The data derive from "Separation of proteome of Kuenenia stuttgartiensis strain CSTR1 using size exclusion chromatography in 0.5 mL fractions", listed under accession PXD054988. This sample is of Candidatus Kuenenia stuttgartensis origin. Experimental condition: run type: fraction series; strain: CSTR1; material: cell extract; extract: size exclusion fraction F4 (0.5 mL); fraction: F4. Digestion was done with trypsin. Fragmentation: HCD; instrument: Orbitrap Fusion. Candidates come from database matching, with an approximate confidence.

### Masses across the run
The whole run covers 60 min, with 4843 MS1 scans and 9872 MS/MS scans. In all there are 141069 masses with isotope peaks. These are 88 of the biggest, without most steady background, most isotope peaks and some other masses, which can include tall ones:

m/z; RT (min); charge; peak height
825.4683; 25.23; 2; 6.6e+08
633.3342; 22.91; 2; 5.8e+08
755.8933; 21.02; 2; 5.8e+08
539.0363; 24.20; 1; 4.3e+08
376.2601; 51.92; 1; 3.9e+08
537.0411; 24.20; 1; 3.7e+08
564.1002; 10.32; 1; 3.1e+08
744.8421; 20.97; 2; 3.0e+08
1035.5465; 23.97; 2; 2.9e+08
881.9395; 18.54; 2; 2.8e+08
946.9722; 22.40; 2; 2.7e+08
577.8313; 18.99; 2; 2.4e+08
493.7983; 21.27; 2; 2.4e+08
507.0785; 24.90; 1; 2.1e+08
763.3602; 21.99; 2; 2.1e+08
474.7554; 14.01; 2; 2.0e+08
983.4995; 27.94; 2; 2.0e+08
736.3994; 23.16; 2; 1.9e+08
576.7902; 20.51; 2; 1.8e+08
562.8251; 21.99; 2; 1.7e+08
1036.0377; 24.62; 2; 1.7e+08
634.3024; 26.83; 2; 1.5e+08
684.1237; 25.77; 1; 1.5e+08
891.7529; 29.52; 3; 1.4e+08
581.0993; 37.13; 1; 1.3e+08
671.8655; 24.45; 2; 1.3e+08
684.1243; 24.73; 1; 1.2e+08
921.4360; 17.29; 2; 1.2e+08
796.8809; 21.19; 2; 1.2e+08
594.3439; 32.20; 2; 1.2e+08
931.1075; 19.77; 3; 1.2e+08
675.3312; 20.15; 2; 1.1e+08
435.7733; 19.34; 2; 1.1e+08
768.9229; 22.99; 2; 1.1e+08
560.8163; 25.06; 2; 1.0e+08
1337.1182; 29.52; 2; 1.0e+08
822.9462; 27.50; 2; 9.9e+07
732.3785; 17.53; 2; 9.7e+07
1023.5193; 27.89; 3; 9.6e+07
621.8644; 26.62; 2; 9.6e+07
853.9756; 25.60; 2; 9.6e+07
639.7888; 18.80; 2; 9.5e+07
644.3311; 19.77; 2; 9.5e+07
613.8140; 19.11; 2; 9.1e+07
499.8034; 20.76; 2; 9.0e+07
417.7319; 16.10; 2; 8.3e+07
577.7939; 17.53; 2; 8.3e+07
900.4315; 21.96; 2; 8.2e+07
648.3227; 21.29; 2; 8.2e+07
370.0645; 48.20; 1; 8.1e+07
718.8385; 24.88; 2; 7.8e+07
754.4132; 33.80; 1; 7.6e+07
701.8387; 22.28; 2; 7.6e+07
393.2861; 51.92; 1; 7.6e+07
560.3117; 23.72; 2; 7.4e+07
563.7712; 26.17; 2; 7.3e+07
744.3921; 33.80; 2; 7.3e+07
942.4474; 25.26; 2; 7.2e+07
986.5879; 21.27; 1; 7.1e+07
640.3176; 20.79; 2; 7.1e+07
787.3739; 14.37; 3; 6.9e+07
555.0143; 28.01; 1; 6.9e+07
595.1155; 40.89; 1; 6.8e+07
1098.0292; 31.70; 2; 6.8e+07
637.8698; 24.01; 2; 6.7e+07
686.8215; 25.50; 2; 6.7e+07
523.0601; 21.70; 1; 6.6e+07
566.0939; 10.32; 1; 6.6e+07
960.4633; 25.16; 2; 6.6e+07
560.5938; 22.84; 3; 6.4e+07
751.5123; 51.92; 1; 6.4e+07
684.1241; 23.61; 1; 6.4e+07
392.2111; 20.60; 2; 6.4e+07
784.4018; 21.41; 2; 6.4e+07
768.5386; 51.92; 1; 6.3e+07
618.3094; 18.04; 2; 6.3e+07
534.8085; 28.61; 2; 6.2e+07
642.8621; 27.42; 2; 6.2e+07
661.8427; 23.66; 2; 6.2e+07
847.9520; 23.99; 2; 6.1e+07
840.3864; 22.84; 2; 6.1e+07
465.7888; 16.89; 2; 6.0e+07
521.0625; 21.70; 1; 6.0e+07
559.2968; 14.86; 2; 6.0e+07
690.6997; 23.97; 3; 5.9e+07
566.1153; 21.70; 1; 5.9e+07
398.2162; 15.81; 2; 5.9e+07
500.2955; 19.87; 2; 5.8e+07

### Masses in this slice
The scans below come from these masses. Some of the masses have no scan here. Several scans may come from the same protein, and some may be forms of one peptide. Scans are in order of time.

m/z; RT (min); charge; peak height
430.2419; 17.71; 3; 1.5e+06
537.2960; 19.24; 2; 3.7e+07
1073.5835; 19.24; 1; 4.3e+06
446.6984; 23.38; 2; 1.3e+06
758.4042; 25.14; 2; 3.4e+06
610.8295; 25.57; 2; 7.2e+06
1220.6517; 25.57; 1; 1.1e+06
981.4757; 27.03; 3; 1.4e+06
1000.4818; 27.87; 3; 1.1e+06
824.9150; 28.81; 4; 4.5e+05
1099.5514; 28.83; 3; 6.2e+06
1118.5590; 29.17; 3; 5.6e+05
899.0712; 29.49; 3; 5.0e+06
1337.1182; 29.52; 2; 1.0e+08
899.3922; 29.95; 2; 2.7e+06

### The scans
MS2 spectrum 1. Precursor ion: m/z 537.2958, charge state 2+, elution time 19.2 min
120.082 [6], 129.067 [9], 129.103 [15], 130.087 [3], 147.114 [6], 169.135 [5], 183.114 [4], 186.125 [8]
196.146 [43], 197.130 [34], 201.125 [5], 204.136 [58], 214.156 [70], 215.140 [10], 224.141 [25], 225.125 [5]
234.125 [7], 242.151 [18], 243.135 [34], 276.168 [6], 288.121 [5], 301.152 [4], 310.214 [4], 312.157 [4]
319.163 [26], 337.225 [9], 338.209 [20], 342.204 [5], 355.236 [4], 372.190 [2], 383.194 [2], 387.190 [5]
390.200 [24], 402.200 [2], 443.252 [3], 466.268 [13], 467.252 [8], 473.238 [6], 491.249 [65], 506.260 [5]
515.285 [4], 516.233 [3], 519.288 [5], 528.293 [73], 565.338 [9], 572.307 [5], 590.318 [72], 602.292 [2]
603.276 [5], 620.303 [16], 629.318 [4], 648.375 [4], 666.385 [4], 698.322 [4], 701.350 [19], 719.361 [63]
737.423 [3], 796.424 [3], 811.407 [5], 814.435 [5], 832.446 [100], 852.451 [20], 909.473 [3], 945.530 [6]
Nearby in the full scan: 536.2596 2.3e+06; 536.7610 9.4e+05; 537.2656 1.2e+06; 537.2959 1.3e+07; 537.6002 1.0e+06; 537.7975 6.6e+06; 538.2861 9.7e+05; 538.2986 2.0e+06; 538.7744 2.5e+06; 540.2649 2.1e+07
Putative IDs:
#1 QILEVTADGK 0.99
From: S-layer protein (KsCSTR_09970, A0A6G7GLF5, Kuenenia stuttgartiensis)
Identified fragments:
- y1, 147.114
- y2, 204.136
- y3, 319.163
- y4, 390.200
- y5, 491.249
- y6, 590.318
- y7, 719.361
- y8, 832.446
- y9, 945.530
- b2, 242.151
- b3, 355.236
- y1-H2O, 129.103
- y1-NH3, 130.087
- y2-H2O, 186.125
- y3-H2O, 301.152
- y4-H2O, 372.190
- y5-H2O, 473.238
- y6-H2O, 572.307
- y7-H2O, 701.350
- y8-H2O, 814.435
- b2-H2O, 224.141
- b2-NH3, 225.125
- b3-H2O, 337.225
- b3-NH3, 338.209
- b4-H2O, 466.268
- b4-NH3, 467.252
- b5-H2O, 565.338
- b6-H2O, 666.385
- b7-H2O, 737.423
- b8-H2O, 852.451
- b9-H2O, 909.473
- a2, 214.156
- parent-H2O 2+, 528.293
- int VT-H2O, 183.114
- int VT, 201.125
- int LE-CO, 215.140
- int LE, 243.135
- int TAD, 288.121
- int LEV, 342.204
- int VTAD, 387.190
- int LEVT, 443.252

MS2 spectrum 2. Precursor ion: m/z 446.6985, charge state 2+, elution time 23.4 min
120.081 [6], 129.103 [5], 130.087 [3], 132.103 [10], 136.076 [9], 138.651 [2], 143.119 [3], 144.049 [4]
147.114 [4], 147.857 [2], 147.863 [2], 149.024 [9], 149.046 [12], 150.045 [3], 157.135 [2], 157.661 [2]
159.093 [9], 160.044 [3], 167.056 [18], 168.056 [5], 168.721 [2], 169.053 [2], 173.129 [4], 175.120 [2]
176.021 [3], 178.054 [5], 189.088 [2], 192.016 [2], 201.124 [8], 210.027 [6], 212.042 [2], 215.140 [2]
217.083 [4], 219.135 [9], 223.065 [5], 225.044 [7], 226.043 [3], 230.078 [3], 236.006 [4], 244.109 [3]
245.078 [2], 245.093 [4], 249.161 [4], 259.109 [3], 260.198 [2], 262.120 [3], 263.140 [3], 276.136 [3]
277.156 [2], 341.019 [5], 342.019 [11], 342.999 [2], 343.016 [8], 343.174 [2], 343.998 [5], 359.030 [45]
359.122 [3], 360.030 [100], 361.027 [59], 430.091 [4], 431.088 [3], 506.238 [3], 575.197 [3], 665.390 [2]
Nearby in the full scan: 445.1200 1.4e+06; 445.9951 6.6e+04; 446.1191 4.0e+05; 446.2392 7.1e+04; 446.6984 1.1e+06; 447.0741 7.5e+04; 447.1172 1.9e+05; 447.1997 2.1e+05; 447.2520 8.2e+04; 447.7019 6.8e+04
Putative IDs:
#1 DTNDEVSL 0.40
From: S-layer protein (KsCSTR_09970, A0A6G7GLF5, Kuenenia stuttgartiensis), if the peptide is right
Identified fragments:
- y1, 132.103
- y2, 219.135
- b2, 217.083
- b5, 575.197
- y2-H2O, 201.124
- a2, 189.088

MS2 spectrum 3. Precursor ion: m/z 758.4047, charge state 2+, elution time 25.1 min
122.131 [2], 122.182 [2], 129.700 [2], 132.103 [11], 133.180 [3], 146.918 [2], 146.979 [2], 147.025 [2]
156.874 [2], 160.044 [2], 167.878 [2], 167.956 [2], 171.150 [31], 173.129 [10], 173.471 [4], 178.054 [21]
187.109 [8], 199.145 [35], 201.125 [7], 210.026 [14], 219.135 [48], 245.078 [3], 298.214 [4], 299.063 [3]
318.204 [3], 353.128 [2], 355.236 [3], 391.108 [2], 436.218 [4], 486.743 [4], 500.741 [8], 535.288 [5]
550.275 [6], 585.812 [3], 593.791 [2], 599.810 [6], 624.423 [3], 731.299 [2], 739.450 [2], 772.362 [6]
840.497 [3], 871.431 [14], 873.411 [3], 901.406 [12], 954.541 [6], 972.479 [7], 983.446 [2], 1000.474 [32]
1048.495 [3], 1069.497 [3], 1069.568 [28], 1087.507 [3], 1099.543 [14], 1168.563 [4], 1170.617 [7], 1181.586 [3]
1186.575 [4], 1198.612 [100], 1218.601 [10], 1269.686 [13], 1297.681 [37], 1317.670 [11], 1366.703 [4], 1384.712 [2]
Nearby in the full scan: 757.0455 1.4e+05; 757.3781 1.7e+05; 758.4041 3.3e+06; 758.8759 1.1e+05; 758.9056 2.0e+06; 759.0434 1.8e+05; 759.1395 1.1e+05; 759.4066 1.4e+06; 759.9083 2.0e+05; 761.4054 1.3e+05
Putative IDs:
#1 VVVGIRDTNDEVSL 0.99
From: S-layer protein (KsCSTR_09970, A0A6G7GLF5, Kuenenia stuttgartiensis)
Identified fragments:
- y1, 132.103
- y2, 219.135
- y3, 318.204
- y9, 1048.495
- y11, 1218.601
- y12, 1317.670
- b2, 199.145
- b3, 298.214
- b4, 355.236
- b6, 624.423
- b7, 739.450
- b8, 840.497
- b9, 954.541
- b10, 1069.568
- b10 2+, 535.288
- b11, 1198.612
- b11 2+, 599.810
- b12, 1297.681
- b13, 1384.712
- y2-H2O, 201.125
- b11-NH3, 1181.586
- b13-H2O, 1366.703
- a2, 171.150
- a11, 1170.617
- a12, 1269.686
- int VS, 187.109
- int DE, 245.078

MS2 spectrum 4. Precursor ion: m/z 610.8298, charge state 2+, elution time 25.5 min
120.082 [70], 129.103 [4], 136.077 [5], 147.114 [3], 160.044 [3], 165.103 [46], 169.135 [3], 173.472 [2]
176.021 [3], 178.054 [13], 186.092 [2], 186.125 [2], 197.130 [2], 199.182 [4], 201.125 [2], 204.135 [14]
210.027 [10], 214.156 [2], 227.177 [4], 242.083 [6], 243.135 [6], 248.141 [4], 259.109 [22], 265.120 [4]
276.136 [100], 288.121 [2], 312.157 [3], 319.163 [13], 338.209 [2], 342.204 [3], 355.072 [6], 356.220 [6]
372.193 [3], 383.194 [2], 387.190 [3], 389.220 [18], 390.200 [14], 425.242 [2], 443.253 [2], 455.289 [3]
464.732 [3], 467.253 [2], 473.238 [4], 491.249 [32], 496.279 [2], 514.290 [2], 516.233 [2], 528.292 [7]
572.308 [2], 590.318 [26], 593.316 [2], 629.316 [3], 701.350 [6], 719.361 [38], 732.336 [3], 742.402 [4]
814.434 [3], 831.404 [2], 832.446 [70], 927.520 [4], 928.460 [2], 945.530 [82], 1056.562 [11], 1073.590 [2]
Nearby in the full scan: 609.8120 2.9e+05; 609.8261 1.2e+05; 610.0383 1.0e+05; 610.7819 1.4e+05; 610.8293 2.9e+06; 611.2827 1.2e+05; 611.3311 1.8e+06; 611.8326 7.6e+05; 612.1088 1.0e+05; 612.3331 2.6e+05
Against scan 1, the neutral mass is about 147.07 Da heavier. Recurring here: that scan's y2, y3, y4, y5, y6, y7, y8 and y9. Shifted by that mass: scan 1's b2 to 389.220 (b3 here).
Putative IDs:
#1 FQILEVTADGK 0.99
From: S-layer protein (KsCSTR_09970, A0A6G7GLF5, Kuenenia stuttgartiensis)
Identified fragments:
- y1, 147.114
- y2, 204.135
- y3, 319.163
- y4, 390.200
- y5, 491.249
- y6, 590.318
- y7, 719.361
- y8, 832.446
- y9, 945.530
- y10, 1073.590
- b2, 276.136
- b3, 389.220
- y1-H2O, 129.103
- y2-H2O, 186.125
- y5-H2O, 473.238
- y6-H2O, 572.308
- y7-H2O, 701.350
- y9-H2O, 927.520
- y10-NH3, 1056.562
- y10-H2O 2+, 528.292
- b2-NH3, 259.109
- b3-NH3, 372.193
- b7-NH3, 814.434
- a2, 248.141
- int IL-CO, 199.182
- int VT, 201.125
- int IL, 227.177
- int LE, 243.135
- int TAD, 288.121
- int ILE-H2O, 338.209
- int LEV, 342.204
- int ILE, 356.220
- int VTAD, 387.190
- int LEVT, 443.253
- int ILEV, 455.289
- imm. F, 120.082

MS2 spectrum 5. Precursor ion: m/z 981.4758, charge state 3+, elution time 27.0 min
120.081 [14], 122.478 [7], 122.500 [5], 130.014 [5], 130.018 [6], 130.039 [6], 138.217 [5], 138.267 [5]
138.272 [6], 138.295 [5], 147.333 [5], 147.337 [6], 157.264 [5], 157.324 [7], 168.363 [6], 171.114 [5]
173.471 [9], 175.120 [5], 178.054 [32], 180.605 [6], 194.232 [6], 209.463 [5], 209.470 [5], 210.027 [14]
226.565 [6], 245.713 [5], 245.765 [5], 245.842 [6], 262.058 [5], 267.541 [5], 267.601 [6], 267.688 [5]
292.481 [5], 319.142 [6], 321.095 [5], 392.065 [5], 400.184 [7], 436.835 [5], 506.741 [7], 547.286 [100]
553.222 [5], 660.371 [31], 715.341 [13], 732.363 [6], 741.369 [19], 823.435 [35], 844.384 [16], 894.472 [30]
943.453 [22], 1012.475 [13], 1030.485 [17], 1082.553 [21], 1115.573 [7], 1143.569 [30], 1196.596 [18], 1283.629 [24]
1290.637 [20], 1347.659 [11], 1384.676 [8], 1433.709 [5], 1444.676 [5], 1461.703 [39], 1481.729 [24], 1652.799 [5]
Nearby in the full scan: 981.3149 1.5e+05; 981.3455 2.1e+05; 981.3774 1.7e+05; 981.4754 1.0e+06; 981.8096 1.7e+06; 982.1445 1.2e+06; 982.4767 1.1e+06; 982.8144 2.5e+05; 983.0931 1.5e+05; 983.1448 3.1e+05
Putative IDs:
#1 IRDTNDEVSLFGNPTSNTSAYLPSSTR 0.99
From: S-layer protein (KsCSTR_09970, A0A6G7GLF5, Kuenenia stuttgartiensis)
Identified fragments:
- y1, 175.120
- y5, 547.286
- y6, 660.371
- y7, 823.435
- y8, 894.472
- y10, 1082.553
- y11, 1196.596
- y12, 1283.629
- y13, 1384.676
- y14, 1481.729
- y14 2+, 741.369
- y16, 1652.799
- b6, 715.341
- b7, 844.384
- b8, 943.453
- b9, 1030.485
- b10, 1143.569
- b11, 1290.637
- b12, 1347.659
- b13, 1461.703
- y14-H2O 2+, 732.363
- b9-H2O, 1012.475
- b9-H2O 2+, 506.741
- b13-NH3, 1444.676
- a10, 1115.573
- a13, 1433.709
- int FGN, 319.142
- int NPTS, 400.184
- imm. F, 120.081

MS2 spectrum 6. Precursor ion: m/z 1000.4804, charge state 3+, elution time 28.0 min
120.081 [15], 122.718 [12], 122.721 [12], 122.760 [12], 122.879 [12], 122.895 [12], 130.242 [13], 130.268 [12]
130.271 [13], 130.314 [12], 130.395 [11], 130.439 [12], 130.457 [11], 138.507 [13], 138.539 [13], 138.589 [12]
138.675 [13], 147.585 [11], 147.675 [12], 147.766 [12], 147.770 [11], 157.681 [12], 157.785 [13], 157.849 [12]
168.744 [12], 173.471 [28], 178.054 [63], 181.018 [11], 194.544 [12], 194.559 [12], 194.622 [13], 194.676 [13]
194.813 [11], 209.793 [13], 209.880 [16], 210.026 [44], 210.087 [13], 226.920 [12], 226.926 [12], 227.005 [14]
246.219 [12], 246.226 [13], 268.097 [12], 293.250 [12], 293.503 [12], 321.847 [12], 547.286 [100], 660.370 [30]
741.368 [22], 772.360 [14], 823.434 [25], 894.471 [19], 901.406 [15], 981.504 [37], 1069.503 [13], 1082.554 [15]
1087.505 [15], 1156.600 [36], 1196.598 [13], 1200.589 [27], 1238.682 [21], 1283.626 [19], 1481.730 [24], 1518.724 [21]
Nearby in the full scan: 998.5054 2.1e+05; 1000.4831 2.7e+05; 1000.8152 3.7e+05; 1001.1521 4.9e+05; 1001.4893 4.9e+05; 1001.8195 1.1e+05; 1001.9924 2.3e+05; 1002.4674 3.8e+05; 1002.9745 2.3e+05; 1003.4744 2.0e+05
Compared with scan 5, this peptide measures about 57.01 Da heavier. Recurring here: that scan's y6, y7, y8, y10, y11, y12, y14 and y14 2+. Shifted by that mass: scan 5's b6 to 772.360 (b7 here), b7 to 901.406 (b8 here), b9 to 1087.505 (b10 here), b10 to 1200.589 (b11 here), b13 to 1518.724 (b14 here).
Putative IDs:
#1 GIRDTNDEVSLFGNPTSNTSAYLPSSTR 0.99
From: S-layer protein (KsCSTR_09970, A0A6G7GLF5, Kuenenia stuttgartiensis)
Identified fragments:
- y2 2+, 138.589
- y5, 547.286
- y6, 660.370
- y7, 823.434
- y8, 894.471
- y9, 981.504
- y10, 1082.554
- y11, 1196.598
- y12, 1283.626
- y14, 1481.730
- y14 2+, 741.368
- b7, 772.360
- b8, 901.406
- b10, 1087.505
- b11, 1200.589
- b14, 1518.724
- b10-H2O, 1069.503
- imm. F, 120.081

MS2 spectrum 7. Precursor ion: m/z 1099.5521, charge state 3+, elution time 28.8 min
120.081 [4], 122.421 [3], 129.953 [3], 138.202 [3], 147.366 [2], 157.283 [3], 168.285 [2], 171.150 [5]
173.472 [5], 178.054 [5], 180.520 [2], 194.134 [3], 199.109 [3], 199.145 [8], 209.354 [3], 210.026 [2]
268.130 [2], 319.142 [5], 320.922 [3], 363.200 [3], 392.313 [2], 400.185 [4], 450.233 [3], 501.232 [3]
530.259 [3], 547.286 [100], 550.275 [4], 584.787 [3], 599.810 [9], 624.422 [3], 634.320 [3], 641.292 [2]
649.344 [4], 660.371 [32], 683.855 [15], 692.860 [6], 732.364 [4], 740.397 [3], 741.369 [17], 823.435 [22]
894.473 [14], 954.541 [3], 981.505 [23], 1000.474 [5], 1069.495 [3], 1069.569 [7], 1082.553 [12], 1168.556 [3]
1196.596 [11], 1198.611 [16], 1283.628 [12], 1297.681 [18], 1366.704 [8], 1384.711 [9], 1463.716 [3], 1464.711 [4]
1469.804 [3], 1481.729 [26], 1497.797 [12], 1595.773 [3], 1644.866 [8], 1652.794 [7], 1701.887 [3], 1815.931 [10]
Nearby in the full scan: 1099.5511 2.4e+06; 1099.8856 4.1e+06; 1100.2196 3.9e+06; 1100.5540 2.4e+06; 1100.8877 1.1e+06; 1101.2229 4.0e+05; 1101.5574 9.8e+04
Relative to scan 6, the neutral mass is about 297.22 Da heavier. Recurring here: scan 6's y7, y8, y9, y10, y11, y12, y14 and y14 2+. Moved by the same mass: scan 6's b7 to 1069.569 (b10 here), b8 to 1198.611 (b11 here), b10 to 1384.711 (b13 here), b11 to 1497.797 (b14 here), b14 to 1815.931 (b17 here).
Putative IDs:
#1 VVVGIRDTNDEVSLFGNPTSNTSAYLPSSTR 0.99
From: S-layer protein (KsCSTR_09970, A0A6G7GLF5, Kuenenia stuttgartiensis)
Identified fragments:
- y3, 363.200
- y4, 450.233
- y5, 547.286
- y6, 660.371
- y7, 823.435
- y8, 894.473
- y9, 981.505
- y10, 1082.553
- y11, 1196.596
- y12, 1283.628
- y14, 1481.729
- y14 2+, 741.369
- y15, 1595.773
- y16, 1652.794
- b2, 199.145
- b6, 624.422
- b9, 954.541
- b10, 1069.569
- b11, 1198.611
- b11 2+, 599.810
- b12, 1297.681
- b12 2+, 649.344
- b13, 1384.711
- b13 2+, 692.860
- b14, 1497.797
- b15, 1644.866
- b16, 1701.887
- b17, 1815.931
- y5-NH3, 530.259
- y14-H2O, 1463.716
- y14-NH3, 1464.711
- y14-H2O 2+, 732.364
- b13-H2O, 1366.704
- b13-H2O 2+, 683.855
- b14-H2O 2+, 740.397
- a2, 171.150
- a14, 1469.804
- int PT, 199.109
- int FGN, 319.142
- int NPTS, 400.185
- int PTSNT, 501.232
- imm. F, 120.081

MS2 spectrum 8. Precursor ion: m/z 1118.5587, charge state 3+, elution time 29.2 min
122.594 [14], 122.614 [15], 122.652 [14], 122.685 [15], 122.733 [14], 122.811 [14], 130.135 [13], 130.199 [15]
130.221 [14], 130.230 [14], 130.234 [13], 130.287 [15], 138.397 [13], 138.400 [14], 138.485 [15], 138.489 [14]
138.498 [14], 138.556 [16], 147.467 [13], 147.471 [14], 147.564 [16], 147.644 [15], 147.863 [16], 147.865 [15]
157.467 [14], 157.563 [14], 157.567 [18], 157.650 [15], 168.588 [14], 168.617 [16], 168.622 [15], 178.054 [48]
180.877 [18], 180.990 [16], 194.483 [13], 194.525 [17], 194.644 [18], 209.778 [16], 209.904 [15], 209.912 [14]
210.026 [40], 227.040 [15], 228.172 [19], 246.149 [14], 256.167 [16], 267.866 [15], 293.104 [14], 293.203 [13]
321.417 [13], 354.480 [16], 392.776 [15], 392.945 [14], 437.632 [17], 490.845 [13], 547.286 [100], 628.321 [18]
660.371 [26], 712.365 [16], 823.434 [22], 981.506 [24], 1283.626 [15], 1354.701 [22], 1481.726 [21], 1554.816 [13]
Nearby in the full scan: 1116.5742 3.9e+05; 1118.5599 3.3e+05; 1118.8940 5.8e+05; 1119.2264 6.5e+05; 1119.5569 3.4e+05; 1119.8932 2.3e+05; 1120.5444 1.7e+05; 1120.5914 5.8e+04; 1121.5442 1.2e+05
Putative IDs:
#1 [Carbamidomethyl]-VVVGIRDTNDEVSLFGNPTSNTSAYLPSSTR 0.35
From: S-layer protein (KsCSTR_09970, A0A6G7GLF5, Kuenenia stuttgartiensis), if the peptide is right
Identified fragments:
- y5, 547.286
- y6, 660.371
- y7, 823.434
- y9, 981.506
- y12, 1283.626
- y14, 1481.726
- b2, 256.167
- b11 2+, 628.321
- b12, 1354.701
- b14, 1554.816
- b13-H2O 2+, 712.365
- a2, 228.172

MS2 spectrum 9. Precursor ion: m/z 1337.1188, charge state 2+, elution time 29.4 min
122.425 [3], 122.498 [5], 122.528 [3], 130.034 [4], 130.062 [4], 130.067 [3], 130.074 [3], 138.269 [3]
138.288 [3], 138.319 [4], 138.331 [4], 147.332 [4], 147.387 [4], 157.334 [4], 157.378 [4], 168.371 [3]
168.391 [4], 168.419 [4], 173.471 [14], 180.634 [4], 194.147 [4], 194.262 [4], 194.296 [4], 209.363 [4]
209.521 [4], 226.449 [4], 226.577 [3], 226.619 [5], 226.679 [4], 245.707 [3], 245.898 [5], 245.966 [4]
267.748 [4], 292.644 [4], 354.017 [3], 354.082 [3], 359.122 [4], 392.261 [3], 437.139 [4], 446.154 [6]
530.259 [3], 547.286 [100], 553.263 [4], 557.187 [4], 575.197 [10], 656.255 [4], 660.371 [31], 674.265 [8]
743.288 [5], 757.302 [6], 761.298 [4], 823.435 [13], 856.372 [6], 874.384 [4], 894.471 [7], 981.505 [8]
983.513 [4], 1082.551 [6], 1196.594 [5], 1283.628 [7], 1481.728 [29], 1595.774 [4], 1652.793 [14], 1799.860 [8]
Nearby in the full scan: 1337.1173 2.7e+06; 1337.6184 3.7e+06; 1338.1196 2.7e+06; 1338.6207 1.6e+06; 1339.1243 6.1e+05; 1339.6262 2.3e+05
Relative to scan 5, this peptide measures about 269.18 Da lighter. The peaks in common include that scan's y6, y7, y8, y10, y11, y12, y14 and y16. Shifted by that mass: scan 5's b6 to 446.154 (b4 here), b7 to 575.197 (b5 here), b8 to 674.265 (b6 here), b9 to 761.298 (b7 here), b10 to 874.384 (b8 here).
Putative IDs:
#1 DTNDEVSLFGNPTSNTSAYLPSSTR 0.99
From: S-layer protein (KsCSTR_09970, A0A6G7GLF5, Kuenenia stuttgartiensis)
Identified fragments:
- y5, 547.286
- y6, 660.371
- y7, 823.435
- y8, 894.471
- y9, 981.505
- y10, 1082.551
- y11, 1196.594
- y12, 1283.628
- y14, 1481.728
- y15, 1595.774
- y16, 1652.793
- y17, 1799.860
- b4, 446.154
- b5, 575.197
- b6, 674.265
- b7, 761.298
- b8, 874.384
- y5-NH3, 530.259
- b5-H2O, 557.187
- b6-H2O, 656.255
- b7-H2O, 743.288
- b8-H2O, 856.372
- int NDE, 359.122

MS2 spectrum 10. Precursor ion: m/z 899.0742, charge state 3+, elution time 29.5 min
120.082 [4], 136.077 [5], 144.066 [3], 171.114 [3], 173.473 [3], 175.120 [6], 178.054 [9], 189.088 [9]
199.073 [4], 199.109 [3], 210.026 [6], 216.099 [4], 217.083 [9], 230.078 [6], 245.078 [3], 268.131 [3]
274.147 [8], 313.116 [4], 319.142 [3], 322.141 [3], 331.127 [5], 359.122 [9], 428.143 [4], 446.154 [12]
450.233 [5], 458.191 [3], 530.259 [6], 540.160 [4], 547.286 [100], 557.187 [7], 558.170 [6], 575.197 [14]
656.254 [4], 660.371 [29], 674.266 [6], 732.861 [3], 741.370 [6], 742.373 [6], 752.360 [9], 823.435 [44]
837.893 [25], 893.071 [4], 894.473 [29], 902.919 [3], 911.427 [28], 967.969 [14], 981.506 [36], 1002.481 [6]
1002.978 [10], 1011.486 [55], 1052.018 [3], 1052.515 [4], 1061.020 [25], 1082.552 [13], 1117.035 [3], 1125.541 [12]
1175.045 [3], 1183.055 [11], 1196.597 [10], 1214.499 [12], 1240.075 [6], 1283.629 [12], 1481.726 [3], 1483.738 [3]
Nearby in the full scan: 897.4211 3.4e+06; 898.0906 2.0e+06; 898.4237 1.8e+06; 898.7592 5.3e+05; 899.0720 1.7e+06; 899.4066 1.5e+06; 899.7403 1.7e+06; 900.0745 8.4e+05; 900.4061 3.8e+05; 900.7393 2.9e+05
Putative IDs: unknown

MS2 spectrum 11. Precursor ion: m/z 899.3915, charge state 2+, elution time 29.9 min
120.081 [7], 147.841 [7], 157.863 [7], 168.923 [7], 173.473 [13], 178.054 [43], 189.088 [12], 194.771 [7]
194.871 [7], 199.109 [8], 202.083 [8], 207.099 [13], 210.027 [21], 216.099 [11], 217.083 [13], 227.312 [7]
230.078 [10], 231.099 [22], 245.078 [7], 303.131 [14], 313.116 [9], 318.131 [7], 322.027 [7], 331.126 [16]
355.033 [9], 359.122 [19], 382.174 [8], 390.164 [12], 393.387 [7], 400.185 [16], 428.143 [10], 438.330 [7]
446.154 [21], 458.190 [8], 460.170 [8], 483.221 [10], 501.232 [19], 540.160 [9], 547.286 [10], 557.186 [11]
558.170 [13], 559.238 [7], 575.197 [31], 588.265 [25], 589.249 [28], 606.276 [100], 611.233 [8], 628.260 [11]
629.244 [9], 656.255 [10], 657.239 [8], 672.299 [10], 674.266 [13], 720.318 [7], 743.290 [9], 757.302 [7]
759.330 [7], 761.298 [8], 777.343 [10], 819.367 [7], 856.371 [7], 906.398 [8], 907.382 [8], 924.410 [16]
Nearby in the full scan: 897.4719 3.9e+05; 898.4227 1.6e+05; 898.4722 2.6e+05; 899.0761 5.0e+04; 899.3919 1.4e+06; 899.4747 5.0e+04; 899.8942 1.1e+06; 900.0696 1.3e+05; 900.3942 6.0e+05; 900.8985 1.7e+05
Compared with scan 9, the neutral mass is about 875.45 Da lighter. The peaks in common include that scan's b4, b5, b6 and b7. Moved by the same mass: scan 9's y10 to 207.099 (y2 here), y14 to 606.276 (y6 here), y15 to 720.318 (y7 here), y16 to 777.343 (y8 here), y17 to 924.410 (y9 here).
Putative IDs:
#1 DTNDEVSLFGNPTSNTS 0.99
From: S-layer protein (KsCSTR_09970, A0A6G7GLF5, Kuenenia stuttgartiensis)
Identified fragments:
- y2, 207.099
- y6, 606.276
- y7, 720.318
- y8, 777.343
- y9, 924.410
- b2, 217.083
- b3, 331.126
- b4, 446.154
- b5, 575.197
- b6, 674.266
- b7, 761.298
- y4-H2O, 390.164
- y6-H2O, 588.265
- y6-NH3, 589.249
- y8-H2O, 759.330
- y9-H2O, 906.398
- y9-NH3, 907.382
- b3-H2O, 313.116
- b4-H2O, 428.143
- b5-H2O, 557.186
- b5-NH3, 558.170
- b6-H2O, 656.255
- b6-NH3, 657.239
- b7-H2O, 743.290
- b8-H2O, 856.371
- a2, 189.088
- a3, 303.131
- int PT, 199.109
- int SN, 202.083
- int TN, 216.099
- int ND, 230.078
- int DE, 245.078
- int NDE, 359.122
- int NPTS, 400.185
- int NDEV, 458.190
- int TNDE, 460.170
- int PTSNT, 501.232
- imm. F, 120.081

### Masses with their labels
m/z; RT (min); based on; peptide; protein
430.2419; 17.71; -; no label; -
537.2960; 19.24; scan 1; QILEVTADGK; S-layer protein (A0A6G7GLF5)
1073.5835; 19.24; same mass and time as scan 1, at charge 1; QILEVTADGK; S-layer protein (A0A6G7GLF5)
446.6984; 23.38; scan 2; DTNDEVSL (only a guess); S-layer protein (A0A6G7GLF5), if the peptide is right
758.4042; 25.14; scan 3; VVVGIRDTNDEVSL; S-layer protein (A0A6G7GLF5)
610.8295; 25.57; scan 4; FQILEVTADGK; S-layer protein (A0A6G7GLF5)
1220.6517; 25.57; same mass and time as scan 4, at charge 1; FQILEVTADGK; S-layer protein (A0A6G7GLF5)
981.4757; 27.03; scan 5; IRDTNDEVSLFGNPTSNTSAYLPSSTR; S-layer protein (A0A6G7GLF5)
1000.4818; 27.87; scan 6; GIRDTNDEVSLFGNPTSNTSAYLPSSTR; S-layer protein (A0A6G7GLF5)
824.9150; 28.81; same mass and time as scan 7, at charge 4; VVVGIRDTNDEVSLFGNPTSNTSAYLPSSTR; S-layer protein (A0A6G7GLF5)
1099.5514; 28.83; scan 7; VVVGIRDTNDEVSLFGNPTSNTSAYLPSSTR; S-layer protein (A0A6G7GLF5)
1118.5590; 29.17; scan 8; [Carbamidomethyl]-VVVGIRDTNDEVSLFGNPTSNTSAYLPSSTR (only a guess); S-layer protein (A0A6G7GLF5), if the peptide is right
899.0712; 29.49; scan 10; no label; -
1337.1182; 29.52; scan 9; DTNDEVSLFGNPTSNTSAYLPSSTR; S-layer protein (A0A6G7GLF5)
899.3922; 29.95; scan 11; DTNDEVSLFGNPTSNTS; S-layer protein (A0A6G7GLF5)

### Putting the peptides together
- Scans 1, 3, 4, 5, 6, 7, 9 and 11: 8 peptides of S-layer protein (KsCSTR_09970, A0A6G7GLF5, Kuenenia stuttgartiensis). These scans cover residues 337-347 and 388-418 of its 1563 residues. Scans 2 and 8 may belong here too.